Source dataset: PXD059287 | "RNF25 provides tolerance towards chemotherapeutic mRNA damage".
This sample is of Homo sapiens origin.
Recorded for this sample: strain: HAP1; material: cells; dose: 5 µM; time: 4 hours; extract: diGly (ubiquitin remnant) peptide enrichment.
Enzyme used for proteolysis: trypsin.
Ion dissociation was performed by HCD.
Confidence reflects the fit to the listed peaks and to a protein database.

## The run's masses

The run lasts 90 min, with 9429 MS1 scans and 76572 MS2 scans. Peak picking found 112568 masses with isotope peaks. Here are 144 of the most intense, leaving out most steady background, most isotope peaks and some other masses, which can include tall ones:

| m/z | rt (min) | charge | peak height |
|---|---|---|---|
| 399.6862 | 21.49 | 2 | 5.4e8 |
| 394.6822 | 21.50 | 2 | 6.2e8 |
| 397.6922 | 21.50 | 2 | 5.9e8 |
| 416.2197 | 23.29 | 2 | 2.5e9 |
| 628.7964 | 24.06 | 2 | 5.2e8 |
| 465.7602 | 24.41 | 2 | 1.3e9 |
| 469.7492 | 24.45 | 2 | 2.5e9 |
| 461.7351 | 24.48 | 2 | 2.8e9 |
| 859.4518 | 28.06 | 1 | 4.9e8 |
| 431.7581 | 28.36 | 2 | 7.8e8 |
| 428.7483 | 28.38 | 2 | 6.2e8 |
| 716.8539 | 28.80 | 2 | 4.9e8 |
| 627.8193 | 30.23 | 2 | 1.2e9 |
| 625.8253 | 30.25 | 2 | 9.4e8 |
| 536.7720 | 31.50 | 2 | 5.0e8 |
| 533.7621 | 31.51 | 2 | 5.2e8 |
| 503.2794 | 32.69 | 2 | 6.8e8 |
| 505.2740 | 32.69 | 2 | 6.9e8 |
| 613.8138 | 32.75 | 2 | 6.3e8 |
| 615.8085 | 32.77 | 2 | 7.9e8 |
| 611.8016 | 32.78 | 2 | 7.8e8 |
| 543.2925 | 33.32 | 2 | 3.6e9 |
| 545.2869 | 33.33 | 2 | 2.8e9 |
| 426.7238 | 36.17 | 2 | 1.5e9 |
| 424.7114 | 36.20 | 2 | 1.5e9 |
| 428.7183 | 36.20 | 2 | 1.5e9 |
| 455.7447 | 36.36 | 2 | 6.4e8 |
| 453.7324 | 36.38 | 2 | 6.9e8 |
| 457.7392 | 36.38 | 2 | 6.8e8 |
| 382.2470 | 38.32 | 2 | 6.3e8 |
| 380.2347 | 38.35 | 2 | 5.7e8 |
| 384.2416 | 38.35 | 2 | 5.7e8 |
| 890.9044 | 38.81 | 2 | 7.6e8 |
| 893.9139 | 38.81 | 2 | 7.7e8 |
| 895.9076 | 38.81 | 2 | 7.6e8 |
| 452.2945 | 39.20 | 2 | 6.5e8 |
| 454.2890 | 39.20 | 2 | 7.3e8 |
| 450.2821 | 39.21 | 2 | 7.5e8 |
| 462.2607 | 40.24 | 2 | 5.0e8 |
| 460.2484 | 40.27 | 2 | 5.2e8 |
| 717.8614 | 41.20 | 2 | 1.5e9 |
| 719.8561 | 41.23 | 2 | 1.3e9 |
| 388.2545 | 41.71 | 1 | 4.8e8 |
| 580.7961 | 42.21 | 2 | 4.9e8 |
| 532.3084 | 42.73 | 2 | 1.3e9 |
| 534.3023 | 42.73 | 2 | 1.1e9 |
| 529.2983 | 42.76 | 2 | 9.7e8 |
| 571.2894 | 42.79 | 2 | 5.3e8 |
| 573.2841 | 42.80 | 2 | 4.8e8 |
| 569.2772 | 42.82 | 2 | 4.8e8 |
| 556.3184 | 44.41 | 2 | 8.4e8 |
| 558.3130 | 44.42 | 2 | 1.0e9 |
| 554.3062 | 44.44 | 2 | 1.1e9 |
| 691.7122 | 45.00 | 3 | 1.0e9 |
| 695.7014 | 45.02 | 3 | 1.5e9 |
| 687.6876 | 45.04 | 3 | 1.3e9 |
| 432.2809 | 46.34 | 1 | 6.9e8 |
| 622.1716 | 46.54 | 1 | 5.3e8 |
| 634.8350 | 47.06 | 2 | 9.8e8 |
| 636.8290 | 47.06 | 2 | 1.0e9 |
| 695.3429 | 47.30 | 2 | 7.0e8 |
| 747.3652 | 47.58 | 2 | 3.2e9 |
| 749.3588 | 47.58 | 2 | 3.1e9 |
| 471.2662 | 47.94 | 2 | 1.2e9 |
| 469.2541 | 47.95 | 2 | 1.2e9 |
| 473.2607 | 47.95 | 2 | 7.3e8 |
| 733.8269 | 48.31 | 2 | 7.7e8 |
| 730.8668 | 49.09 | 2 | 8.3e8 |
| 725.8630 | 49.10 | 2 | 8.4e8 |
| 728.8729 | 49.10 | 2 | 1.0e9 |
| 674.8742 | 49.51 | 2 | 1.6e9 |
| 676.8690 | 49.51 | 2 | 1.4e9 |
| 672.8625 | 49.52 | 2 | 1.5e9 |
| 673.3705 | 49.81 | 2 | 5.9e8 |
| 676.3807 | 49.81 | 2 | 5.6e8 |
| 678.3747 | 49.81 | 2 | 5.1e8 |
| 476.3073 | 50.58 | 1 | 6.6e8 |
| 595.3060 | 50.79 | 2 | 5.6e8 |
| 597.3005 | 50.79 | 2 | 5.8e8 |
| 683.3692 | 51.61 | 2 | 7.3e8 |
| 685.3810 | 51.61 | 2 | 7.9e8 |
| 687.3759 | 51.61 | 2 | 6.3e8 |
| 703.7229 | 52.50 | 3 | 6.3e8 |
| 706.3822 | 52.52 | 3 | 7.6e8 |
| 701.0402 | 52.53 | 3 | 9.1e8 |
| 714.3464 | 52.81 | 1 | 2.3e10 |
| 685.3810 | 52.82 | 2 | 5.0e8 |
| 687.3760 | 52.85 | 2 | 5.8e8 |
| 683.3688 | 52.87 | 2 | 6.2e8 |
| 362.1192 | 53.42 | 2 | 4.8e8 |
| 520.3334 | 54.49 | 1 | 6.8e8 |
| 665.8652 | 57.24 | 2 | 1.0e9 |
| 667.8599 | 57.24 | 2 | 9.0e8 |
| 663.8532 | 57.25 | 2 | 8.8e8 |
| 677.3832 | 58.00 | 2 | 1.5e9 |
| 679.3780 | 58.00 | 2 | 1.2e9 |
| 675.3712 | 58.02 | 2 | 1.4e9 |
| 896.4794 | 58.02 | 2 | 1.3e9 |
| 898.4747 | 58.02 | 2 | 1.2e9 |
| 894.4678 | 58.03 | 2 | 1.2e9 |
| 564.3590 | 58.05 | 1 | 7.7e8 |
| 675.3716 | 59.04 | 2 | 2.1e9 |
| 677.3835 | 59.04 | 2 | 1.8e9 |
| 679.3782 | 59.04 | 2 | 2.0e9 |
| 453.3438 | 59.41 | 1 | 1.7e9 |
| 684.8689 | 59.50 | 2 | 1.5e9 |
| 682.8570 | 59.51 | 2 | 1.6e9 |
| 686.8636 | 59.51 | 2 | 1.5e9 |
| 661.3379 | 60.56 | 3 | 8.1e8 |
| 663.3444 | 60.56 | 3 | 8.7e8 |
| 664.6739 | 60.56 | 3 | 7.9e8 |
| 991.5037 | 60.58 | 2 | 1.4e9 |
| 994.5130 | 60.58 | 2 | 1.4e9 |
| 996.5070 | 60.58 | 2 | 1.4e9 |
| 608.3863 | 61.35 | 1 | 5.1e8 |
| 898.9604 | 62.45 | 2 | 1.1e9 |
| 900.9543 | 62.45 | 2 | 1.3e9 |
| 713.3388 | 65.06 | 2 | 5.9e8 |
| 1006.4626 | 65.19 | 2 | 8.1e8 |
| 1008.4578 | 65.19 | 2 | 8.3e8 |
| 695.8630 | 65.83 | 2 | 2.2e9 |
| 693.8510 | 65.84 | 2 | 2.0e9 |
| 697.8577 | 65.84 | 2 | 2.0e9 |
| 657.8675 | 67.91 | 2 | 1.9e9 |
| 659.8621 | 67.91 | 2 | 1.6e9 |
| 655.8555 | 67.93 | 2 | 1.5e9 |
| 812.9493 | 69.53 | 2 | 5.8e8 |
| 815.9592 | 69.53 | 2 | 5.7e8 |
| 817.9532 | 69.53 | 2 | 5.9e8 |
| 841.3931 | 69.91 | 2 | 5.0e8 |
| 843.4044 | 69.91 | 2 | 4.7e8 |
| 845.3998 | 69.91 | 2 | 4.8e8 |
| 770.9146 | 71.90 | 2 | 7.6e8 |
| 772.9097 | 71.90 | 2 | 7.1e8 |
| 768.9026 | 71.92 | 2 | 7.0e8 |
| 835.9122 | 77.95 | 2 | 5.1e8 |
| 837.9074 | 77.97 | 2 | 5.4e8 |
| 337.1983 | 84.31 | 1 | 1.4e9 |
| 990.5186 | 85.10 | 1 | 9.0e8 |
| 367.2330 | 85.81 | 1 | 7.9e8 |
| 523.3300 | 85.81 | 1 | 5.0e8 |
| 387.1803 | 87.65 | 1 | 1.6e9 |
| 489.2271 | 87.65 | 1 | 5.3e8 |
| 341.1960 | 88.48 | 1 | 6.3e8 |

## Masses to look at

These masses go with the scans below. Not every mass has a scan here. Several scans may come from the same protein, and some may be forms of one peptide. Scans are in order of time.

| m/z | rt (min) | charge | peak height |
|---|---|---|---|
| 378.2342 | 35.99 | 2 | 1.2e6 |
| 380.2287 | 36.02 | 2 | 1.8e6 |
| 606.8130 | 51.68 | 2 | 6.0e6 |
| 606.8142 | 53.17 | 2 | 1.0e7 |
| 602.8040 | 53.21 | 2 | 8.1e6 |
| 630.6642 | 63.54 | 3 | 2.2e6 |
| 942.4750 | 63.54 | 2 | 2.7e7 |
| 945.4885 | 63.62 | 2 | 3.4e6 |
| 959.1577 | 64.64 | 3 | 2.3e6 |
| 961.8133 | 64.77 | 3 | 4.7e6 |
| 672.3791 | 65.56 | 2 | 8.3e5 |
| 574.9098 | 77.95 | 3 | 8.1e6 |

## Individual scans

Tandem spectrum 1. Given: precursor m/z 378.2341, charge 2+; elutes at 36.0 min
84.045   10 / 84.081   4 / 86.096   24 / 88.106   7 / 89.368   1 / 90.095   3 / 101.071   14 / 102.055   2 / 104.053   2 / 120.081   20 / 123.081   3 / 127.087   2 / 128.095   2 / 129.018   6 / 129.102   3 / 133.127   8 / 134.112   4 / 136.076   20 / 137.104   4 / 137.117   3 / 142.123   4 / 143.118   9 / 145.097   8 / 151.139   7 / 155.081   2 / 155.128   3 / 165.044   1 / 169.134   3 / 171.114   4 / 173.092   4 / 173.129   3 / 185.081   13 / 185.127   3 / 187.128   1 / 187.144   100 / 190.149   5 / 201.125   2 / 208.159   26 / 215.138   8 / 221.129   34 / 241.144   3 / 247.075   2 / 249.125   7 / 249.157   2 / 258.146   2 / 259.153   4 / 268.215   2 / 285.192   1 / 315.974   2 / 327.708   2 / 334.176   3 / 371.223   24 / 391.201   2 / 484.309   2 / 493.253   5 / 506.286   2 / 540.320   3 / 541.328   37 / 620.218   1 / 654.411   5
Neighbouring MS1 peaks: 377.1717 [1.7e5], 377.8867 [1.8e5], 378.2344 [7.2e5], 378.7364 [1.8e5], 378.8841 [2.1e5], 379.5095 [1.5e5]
Ion assignments:
151.139 → y1+
208.159 → y2+
371.223 → y3+
484.309 → y4+
541.328 → y5+
654.411 → y6+
327.708 → y6++
215.138 → b2+
133.127 → y1-H2O+
134.112 → y1-NH3+
190.149 → y2-H2O+
187.144 → a2+
143.118 → internal LG-CO
171.114 → internal LG
334.176 → internal GLY
391.201 → internal GLYG
86.096 → immonium L/I
136.076 → immonium Y
Assignment: TLGLYGK(+4)
Probability correct: 90%
Competing matches: TLGIYGK(+4) - 5%
The I/L forms fit the peaks equally well.
Protein: Glutathione S-transferase P (GSTP1, P09211) (or a close relative)

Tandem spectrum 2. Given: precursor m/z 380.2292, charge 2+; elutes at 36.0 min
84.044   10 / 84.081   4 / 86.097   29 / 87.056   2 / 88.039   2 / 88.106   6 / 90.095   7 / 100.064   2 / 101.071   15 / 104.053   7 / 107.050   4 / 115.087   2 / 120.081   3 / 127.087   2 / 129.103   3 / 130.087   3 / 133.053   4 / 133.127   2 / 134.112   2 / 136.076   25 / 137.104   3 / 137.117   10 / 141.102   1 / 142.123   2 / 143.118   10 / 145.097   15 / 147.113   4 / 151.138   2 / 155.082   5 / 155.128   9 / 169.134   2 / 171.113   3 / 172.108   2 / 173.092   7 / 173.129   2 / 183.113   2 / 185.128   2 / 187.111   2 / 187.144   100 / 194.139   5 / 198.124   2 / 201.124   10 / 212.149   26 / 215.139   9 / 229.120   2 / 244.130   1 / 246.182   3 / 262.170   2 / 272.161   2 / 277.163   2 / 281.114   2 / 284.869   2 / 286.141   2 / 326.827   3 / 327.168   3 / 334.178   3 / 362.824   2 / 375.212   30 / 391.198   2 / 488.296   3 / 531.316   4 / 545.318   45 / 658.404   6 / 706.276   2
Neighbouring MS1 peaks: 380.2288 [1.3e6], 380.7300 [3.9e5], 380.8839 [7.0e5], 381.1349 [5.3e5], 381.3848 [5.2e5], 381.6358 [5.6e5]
Against scan 1, this peptide measures about 3.99 Da heavier. Shared peaks include scan 1's b2+. Shifted by that mass: that scan's y1+ to 155.128, y2+ to 212.149, y3+ to 375.212, y4+ to 488.296, y5+ to 545.318.
Ion assignments:
155.128 → y1+
212.149 → y2+
375.212 → y3+
488.296 → y4+
545.318 → y5+
658.404 → y6+
215.139 → b2+
272.161 → b3+
137.117 → y1-H2O+
194.139 → y2-H2O+
187.144 → a2+
143.118 → internal LG-CO
171.113 → internal LG
334.178 → internal GLY
391.198 → internal GLYG
86.097 → immonium L/I
136.076 → immonium Y
Assignment: TLGLYGK(+8)
Probability correct: 90%
Competing matches: TLGIYGK(+8) - 5%
The I/L forms fit the peaks equally well.
Protein: Glutathione S-transferase P (GSTP1, P09211) (or a close relative)

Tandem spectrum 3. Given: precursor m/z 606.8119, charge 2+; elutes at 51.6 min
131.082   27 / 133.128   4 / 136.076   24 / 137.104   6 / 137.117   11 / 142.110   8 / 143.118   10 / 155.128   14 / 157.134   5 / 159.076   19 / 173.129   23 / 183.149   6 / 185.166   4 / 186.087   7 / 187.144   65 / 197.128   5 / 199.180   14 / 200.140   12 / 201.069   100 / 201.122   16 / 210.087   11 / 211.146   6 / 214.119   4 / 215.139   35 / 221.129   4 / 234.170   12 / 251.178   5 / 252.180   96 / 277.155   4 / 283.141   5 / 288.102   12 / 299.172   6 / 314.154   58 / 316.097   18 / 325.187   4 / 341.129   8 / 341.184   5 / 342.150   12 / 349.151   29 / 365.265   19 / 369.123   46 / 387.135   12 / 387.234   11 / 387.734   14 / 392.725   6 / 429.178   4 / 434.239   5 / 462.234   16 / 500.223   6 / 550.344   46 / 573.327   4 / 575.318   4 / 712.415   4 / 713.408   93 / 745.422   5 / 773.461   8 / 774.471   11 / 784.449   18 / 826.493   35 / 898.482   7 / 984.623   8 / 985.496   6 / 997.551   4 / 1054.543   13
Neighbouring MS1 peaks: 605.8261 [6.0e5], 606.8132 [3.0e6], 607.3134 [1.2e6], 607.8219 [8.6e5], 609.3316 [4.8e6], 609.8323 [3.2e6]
Ion assignments:
155.128 → y1+
252.180 → y2+
365.265 → y3+
550.344 → y5+
713.408 → y6+
826.493 → y7+
1054.543 → y8+
159.076 → b2+
387.135 → b3+
500.223 → b4+
137.117 → y1-H2O+
234.170 → y2-H2O+
369.123 → b3-H2O+
131.082 → a2+
183.149 → internal LP-CO
186.087 → internal GQ
211.146 → internal LP
277.155 → internal LY
288.102 → internal SC[+125.0477]-CO
299.172 → internal GQL
314.154 → internal C[+125.0477]L-CO
316.097 → internal SC[+125.0477]
342.150 → internal C[+125.0477]L
349.151 → internal YGQ
429.178 → internal SC[+125.0477]L
462.234 → internal LYGQ
136.076 → immonium Y
Assignment: ASC[+125.0477]LYGQLPK[+8.0142]
Probability correct: 90%
Protein: Glutathione S-transferase P (GSTP1, P09211)

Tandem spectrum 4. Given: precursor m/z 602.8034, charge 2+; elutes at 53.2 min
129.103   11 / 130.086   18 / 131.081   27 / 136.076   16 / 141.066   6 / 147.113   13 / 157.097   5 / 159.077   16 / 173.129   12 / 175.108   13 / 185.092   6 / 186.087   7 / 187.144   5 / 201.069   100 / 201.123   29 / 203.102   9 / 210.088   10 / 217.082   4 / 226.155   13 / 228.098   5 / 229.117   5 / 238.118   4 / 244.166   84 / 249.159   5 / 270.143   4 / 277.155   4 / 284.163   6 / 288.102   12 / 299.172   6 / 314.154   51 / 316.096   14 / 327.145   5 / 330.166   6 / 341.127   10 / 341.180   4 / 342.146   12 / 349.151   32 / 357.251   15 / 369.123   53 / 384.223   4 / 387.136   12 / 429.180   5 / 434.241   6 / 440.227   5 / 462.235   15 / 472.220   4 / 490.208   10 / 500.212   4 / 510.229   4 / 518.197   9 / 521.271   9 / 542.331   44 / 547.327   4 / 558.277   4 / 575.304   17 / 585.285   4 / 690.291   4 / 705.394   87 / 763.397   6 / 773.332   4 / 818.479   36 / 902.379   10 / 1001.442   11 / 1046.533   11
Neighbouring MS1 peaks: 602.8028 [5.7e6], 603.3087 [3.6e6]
Relative to scan 3, the neutral mass is about 8.02 Da lighter. The peaks in common include that scan's b2+ and b3+. Shifted by that mass: scan 3's y1+ to 147.113, y2+ to 244.166, y3+ to 357.251, y5+ to 542.331, y6+ to 705.394.
Ion assignments:
147.113 → y1+
244.166 → y2+
357.251 → y3+
542.331 → y5+
705.394 → y6+
818.479 → y7+
1046.533 → y8+
159.077 → b2+
387.136 → b3+
129.103 → y1-H2O+
130.086 → y1-NH3+
226.155 → y2-H2O+
558.277 → y9-H2O++
141.066 → b2-H2O+
369.123 → b3-H2O+
131.081 → a2+
186.087 → internal GQ
249.159 → internal LY-CO
277.155 → internal LY
288.102 → internal SC[+125.0477]-CO
299.172 → internal GQL
314.154 → internal C[+125.0477]L-CO
316.096 → internal SC[+125.0477]
342.146 → internal C[+125.0477]L
349.151 → internal YGQ
429.180 → internal SC[+125.0477]L
462.235 → internal LYGQ
136.076 → immonium Y
Assignment: ASC[+125.0477]LYGQLPK
Probability correct: 90%
Protein: Glutathione S-transferase P (GSTP1, P09211)

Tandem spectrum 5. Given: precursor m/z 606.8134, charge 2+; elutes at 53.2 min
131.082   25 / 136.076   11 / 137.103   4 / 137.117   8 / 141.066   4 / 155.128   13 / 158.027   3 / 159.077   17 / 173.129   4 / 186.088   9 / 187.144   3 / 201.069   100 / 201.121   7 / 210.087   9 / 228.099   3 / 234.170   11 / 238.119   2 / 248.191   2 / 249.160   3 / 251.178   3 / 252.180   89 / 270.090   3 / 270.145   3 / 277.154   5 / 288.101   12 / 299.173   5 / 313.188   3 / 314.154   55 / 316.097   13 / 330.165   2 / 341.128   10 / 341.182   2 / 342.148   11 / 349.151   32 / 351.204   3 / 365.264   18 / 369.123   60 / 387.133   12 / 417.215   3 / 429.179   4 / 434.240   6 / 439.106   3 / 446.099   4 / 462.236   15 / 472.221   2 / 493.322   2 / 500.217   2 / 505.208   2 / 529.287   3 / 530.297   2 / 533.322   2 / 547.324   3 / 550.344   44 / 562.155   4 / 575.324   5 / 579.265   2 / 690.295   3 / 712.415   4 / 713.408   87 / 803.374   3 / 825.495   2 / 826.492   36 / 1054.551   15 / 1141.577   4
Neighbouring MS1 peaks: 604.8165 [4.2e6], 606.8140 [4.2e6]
The same precursor as scan 3, but 2 min later. Shared peaks include scan 3's b4+, y1+, y2+, y3+, y5+, y6+, y7+ and y8+.
Ion assignments:
155.128 → y1+
252.180 → y2+
365.264 → y3+
493.322 → y4+
550.344 → y5+
713.408 → y6+
826.492 → y7+
1054.551 → y8+
1141.577 → y9+
159.077 → b2+
387.133 → b3+
500.217 → b4+
137.117 → y1-H2O+
234.170 → y2-H2O+
533.322 → y5-NH3+
141.066 → b2-H2O+
369.123 → b3-H2O+
131.082 → a2+
472.221 → a4+
186.088 → internal GQ
249.160 → internal LY-CO
277.154 → internal LY
288.101 → internal SC[+125.0477]-CO
299.173 → internal GQL
314.154 → internal C[+125.0477]L-CO
316.097 → internal SC[+125.0477]
342.148 → internal C[+125.0477]L
349.151 → internal YGQ
429.179 → internal SC[+125.0477]L
462.236 → internal LYGQ
136.076 → immonium Y
Assignment: ASC[+125.0477]LYGQLPK[+8.0142]
Probability correct: 90%
Protein: Glutathione S-transferase P (GSTP1, P09211)

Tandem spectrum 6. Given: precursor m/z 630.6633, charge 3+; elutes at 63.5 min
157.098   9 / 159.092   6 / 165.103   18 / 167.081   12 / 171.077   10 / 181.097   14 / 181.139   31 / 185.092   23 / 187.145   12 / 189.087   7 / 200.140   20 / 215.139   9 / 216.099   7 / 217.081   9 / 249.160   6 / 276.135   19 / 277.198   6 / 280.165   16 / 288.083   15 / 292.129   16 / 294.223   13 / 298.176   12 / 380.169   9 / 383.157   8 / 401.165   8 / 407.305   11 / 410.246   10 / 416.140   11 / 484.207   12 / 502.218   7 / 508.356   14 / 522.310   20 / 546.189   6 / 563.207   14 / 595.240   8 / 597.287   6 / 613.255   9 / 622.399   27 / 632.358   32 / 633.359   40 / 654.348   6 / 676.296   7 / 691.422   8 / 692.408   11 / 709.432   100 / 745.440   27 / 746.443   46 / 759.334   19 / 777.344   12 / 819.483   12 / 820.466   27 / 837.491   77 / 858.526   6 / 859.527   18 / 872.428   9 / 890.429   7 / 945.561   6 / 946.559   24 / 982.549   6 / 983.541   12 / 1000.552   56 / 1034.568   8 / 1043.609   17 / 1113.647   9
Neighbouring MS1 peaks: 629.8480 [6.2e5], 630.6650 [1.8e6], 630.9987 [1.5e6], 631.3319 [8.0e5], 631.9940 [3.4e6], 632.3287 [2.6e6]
Ion assignments:
181.139 → y1+
294.223 → y2+
407.305 → y3+
508.356 → y4+
622.399 → y5+
709.432 → y6+
837.491 → y7+
1000.552 → y8+
1113.647 → y9+
276.135 → b2+
563.207 → b5+
676.296 → b6+
777.344 → b7+
890.429 → b8+
277.198 → y2-NH3+
691.422 → y6-H2O+
692.408 → y6-NH3+
819.483 → y7-H2O+
820.466 → y7-NH3+
410.246 → y7-H2O++
982.549 → y8-H2O+
546.189 → b5-NH3+
759.334 → b7-H2O+
187.145 → internal LT-CO
215.139 → internal LT
216.099 → internal QS
288.083 → internal DGD
292.129 → internal YQ
401.165 → internal DGDL
416.140 → internal QDGD
Assignment: FQDGDLTLYQSNTILR(+6)
Probability correct: 99%
Protein: Glutathione S-transferase P (GSTP1, P09211)

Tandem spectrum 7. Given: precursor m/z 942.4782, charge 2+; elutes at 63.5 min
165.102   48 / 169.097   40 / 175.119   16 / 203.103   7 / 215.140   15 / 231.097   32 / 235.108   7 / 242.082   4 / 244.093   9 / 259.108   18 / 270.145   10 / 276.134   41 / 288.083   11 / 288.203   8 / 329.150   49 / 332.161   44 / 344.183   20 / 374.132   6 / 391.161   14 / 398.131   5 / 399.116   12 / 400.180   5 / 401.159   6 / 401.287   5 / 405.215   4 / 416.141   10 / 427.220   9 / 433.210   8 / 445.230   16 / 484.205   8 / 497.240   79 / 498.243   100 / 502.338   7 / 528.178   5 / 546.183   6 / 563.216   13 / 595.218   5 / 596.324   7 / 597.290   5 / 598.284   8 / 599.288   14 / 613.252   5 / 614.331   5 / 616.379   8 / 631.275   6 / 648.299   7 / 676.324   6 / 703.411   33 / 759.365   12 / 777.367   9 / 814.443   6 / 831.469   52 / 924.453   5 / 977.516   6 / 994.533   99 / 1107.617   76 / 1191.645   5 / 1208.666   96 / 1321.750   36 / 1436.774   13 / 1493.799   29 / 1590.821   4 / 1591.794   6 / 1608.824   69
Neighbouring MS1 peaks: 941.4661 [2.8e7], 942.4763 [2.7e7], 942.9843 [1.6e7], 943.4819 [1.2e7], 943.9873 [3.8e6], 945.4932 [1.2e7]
Against scan 6, the neutral mass is about 6.03 Da lighter. The peaks in common include scan 6's b2+ and b5+. Moved by the same mass: that scan's y1+ to 175.119, y2+ to 288.203, y3+ to 401.287, y4+ to 502.338, y5+ to 616.379.
Ion assignments:
175.119 → y1+
288.203 → y2+
401.287 → y3+
502.338 → y4+
616.379 → y5+
703.411 → y6+
831.469 → y7+
994.533 → y8+
1107.617 → y9+
1208.666 → y10+
1321.750 → y11+
1436.774 → y12+
1493.799 → y13+
1608.824 → y14+
276.134 → b2+
391.161 → b3+
563.216 → b5+
814.443 → y7-NH3+
1191.645 → y10-NH3+
596.324 → y10-NH3++
1590.821 → y14-H2O+
1591.794 → y14-NH3+
259.108 → b2-NH3+
374.132 → b3-NH3+
546.183 → b5-NH3+
215.140 → internal LT
244.093 → internal QD
288.083 → internal DGD
405.215 → internal LYQ
416.141 → internal QDGD
Assignment: FQDGDLTLYQSNTILR
Probability correct: 99%
Protein: Glutathione S-transferase P (GSTP1, P09211)

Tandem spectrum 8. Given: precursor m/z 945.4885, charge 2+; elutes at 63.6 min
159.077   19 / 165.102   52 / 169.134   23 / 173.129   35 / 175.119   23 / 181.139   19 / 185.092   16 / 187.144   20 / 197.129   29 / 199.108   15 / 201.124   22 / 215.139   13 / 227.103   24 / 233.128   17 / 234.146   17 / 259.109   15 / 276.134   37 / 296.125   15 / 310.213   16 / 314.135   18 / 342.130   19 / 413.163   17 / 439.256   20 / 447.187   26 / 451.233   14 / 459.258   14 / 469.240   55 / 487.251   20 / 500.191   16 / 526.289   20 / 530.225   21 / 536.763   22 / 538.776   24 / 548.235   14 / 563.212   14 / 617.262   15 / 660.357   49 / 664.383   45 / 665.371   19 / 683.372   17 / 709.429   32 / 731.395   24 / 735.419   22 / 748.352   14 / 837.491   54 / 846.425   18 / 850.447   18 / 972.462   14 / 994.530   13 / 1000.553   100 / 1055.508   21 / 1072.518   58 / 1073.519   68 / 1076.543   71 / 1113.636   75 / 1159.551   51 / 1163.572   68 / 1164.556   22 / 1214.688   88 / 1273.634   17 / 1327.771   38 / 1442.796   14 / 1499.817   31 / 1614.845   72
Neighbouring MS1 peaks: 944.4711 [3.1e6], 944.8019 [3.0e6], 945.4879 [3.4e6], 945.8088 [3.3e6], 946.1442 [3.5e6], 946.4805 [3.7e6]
Same neutral mass as scan 6, in a different charge state and at about the same time. The peaks in common include that scan's b2+, b5+, y1+, y6+, y7+, y8+ and y9+.
Ion assignments:
181.139 → y1+
709.429 → y6+
837.491 → y7+
1000.553 → y8+
1113.636 → y9+
1214.688 → y10+
1327.771 → y11+
664.383 → y11++
1442.796 → y12+
1499.817 → y13+
1614.845 → y14+
276.134 → b2+
563.212 → b5+
259.109 → b2-NH3+
Assignment: FQDGDLTLYQSNTILR(+6)
Probability correct: 99%
Protein: Glutathione S-transferase P (GSTP1, P09211)

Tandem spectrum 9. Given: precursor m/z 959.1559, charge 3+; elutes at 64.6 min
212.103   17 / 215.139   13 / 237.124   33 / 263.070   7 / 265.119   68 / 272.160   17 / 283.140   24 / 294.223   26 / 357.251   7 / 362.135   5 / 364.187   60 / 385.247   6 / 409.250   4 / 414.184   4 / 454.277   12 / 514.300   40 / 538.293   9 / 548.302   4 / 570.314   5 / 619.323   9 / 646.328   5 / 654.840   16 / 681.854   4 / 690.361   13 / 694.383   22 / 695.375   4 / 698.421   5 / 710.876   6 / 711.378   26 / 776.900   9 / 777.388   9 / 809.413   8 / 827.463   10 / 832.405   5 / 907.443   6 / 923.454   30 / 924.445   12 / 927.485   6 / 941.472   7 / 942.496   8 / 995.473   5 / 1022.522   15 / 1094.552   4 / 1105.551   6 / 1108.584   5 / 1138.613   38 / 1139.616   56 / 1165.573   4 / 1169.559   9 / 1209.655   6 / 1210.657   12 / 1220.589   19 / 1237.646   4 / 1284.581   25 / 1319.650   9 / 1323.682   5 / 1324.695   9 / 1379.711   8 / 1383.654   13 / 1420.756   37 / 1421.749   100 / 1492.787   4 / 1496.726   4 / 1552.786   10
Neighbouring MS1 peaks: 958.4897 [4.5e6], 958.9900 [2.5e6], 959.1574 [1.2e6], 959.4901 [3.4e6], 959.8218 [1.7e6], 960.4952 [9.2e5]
Ion assignments:
294.223 → y2+
409.250 → y3+
538.293 → y4+
694.383 → y6+
809.413 → y7+
923.454 → y8+
1022.522 → y9+
1169.559 → y10+
1284.581 → y11+
1383.654 → y12+
1496.726 → y13+
215.139 → b2+
272.160 → b3+
385.247 → b4+
1108.584 → b10+
1237.646 → b11+
619.323 → b11++
654.840 → b12++
1379.711 → b13+
690.361 → b13++
1492.787 → b14+
1220.589 → y11-CH4SO+
1319.650 → y12-CH4SO+
646.328 → b12-NH3++
357.251 → a4+
Assignment: TLGLYGK(+4)DQQEAALVDM(ox)VNDGVEDLR(+6)
Probability correct: 99%
Protein: Glutathione S-transferase P (GSTP1, P09211)

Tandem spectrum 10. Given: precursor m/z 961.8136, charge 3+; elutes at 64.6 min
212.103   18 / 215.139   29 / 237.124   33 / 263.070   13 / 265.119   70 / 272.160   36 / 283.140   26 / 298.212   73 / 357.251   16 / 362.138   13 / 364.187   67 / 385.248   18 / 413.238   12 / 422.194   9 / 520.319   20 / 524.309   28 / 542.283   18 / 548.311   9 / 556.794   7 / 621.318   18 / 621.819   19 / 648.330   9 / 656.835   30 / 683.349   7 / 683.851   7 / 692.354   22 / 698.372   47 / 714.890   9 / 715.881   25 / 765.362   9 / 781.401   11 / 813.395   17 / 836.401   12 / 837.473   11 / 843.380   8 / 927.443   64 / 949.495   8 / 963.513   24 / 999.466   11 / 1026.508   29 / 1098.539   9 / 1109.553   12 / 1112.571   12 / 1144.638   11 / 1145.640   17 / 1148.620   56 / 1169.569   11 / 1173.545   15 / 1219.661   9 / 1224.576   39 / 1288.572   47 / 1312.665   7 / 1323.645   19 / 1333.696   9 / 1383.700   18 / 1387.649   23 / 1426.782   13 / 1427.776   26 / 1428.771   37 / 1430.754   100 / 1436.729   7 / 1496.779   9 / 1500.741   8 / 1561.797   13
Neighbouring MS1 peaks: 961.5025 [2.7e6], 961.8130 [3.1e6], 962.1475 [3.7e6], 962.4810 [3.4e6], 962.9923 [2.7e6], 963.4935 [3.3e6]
Against scan 9, this peptide measures about 7.97 Da heavier. Recurring here: scan 9's b2+, b3+ and b4+.
Ion assignments:
298.212 → y2+
413.238 → y3+
542.283 → y4+
698.372 → y6+
813.395 → y7+
927.443 → y8+
1026.508 → y9+
1173.545 → y10+
1288.572 → y11+
1387.649 → y12+
215.139 → b2+
272.160 → b3+
385.248 → b4+
548.311 → b5+
556.794 → b10++
621.318 → b11++
1312.665 → b12+
656.835 → b12++
1383.700 → b13+
692.354 → b13++
1496.779 → b14+
1109.553 → y10-CH4SO+
1224.576 → y11-CH4SO+
1323.645 → y12-CH4SO+
1436.729 → y13-CH4SO+
683.349 → b13-H2O++
357.251 → a4+
263.070 → internal DM(ox)
362.138 → internal VDM(ox)
621.819 → b11++ M+1
683.851 → b13-H2O++ M+1
Assignment: TLGLYGK(+8)DQQEAALVDM(ox)VNDGVEDLR(+10)
Probability correct: 99%
Protein: Glutathione S-transferase P (GSTP1, P09211)

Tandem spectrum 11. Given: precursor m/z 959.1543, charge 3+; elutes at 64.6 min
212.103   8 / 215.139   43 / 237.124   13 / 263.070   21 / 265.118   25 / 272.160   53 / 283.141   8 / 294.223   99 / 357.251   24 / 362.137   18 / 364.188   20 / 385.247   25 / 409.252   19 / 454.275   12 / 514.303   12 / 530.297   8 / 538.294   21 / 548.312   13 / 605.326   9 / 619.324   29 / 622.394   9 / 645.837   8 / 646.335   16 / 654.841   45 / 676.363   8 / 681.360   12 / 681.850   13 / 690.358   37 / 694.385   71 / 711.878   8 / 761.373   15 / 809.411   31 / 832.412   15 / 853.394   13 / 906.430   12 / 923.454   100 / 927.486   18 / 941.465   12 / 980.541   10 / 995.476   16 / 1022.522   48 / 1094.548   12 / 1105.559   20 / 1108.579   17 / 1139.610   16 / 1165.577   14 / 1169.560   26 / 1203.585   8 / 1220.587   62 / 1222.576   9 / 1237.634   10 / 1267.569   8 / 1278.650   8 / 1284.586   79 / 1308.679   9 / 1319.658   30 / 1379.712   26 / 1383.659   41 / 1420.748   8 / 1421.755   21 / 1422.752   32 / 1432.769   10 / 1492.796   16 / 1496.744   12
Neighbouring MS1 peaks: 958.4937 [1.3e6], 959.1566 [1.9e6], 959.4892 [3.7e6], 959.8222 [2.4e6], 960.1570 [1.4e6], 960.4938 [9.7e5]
The same precursor as scan 9 and at about the same time. Recurring here: that scan's y6+, y7+, y8+, y9+, y10+, y11+, y12+ and y13+.
Ion assignments:
294.223 → y2+
409.252 → y3+
538.294 → y4+
694.385 → y6+
809.411 → y7+
923.454 → y8+
1022.522 → y9+
1169.560 → y10+
1284.586 → y11+
1383.659 → y12+
1496.744 → y13+
215.139 → b2+
272.160 → b3+
385.247 → b4+
548.312 → b5+
605.326 → b6+
980.541 → b9+
1237.634 → b11+
619.324 → b11++
1308.679 → b12+
654.841 → b12++
1379.712 → b13+
690.358 → b13++
1492.796 → b14+
906.430 → y8-NH3+
1105.559 → y10-CH4SO+
1220.587 → y11-CH4SO+
1267.569 → y11-NH3+
1319.658 → y12-CH4SO+
530.297 → b5-H2O+
645.837 → b12-H2O++
646.335 → b12-NH3++
681.360 → b13-H2O++
681.850 → b13-NH3++
357.251 → a4+
263.070 → internal DM(ox)
362.137 → internal VDM(ox)
Assignment: TLGLYGK(+4)DQQEAALVDM(ox)VNDGVEDLR(+6)
Probability correct: 99%
Protein: Glutathione S-transferase P (GSTP1, P09211)

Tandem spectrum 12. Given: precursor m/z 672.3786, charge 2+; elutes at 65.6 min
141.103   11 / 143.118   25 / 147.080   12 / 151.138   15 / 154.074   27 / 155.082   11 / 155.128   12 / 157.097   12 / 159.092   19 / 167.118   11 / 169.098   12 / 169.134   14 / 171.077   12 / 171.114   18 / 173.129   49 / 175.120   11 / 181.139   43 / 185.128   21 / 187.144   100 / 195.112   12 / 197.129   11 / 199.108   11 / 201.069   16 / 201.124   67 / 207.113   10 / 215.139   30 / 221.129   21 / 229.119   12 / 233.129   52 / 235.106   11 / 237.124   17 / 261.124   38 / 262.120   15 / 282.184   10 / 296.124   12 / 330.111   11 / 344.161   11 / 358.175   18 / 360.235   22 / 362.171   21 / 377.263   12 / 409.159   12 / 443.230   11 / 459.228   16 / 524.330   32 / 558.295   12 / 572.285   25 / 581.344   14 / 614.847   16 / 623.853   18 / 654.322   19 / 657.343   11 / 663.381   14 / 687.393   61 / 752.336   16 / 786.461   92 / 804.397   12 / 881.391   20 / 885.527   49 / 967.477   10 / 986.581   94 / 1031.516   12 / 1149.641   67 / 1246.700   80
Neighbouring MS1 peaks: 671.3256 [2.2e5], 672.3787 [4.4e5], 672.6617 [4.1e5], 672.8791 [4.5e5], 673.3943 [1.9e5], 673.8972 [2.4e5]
Ion assignments:
181.139 → y1+
377.263 → y3+
524.330 → y4+
687.393 → y5+
786.461 → y6+
885.527 → y7+
986.581 → y8+
1149.641 → y9+
1246.700 → y10+
623.853 → y10++
195.112 → b2+
358.175 → b3+
459.228 → b4+
558.295 → b5+
967.477 → b8+
360.235 → y3-NH3+
614.847 → y10-H2O++
167.118 → a2+
663.381 → precursor-H2O++
169.134 → internal PV-CO
173.129 → internal TV-CO
197.129 → internal PV
201.124 → internal TV
233.129 → internal PY-CO
261.124 → internal PY
344.161 → internal PYT-H2O
362.171 → internal PYT
Assignment: PPYTVVYFPVR(+6)
Probability correct: 99%
Protein: Glutathione S-transferase P (GSTP1, P09211)

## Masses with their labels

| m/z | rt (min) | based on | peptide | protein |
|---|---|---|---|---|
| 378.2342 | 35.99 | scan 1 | TLGLYGK(+4) | GSTP1 (or a close relative) |
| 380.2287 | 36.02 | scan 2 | TLGLYGK(+8) | GSTP1 (or a close relative) |
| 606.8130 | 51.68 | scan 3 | ASC[+125.0477]LYGQLPK[+8.0142] | GSTP1 |
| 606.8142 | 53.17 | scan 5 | ASC[+125.0477]LYGQLPK[+8.0142] | GSTP1 |
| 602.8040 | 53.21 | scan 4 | ASC[+125.0477]LYGQLPK | GSTP1 |
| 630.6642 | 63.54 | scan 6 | FQDGDLTLYQSNTILR(+6) | GSTP1 |
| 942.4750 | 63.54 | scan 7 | FQDGDLTLYQSNTILR | GSTP1 |
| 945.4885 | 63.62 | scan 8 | FQDGDLTLYQSNTILR(+6) | GSTP1 |
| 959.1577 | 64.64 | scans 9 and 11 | TLGLYGK(+4)DQQEAALVDM(ox)VNDGVEDLR(+6) | GSTP1 |
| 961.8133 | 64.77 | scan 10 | TLGLYGK(+8)DQQEAALVDM(ox)VNDGVEDLR(+10) | GSTP1 |
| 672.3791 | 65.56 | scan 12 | PPYTVVYFPVR(+6) | GSTP1 |
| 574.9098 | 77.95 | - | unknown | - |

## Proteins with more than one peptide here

- Scans 1, 2, 3, 4, 5, 6, 7, 8, 9, 10, 11 and 12: 5 peptides of Glutathione S-transferase P (GSTP1, P09211). These scans cover residues 2-12, 46-71 and 76-101 of its 210 residues. 1 of the peptides could also come from a close relative.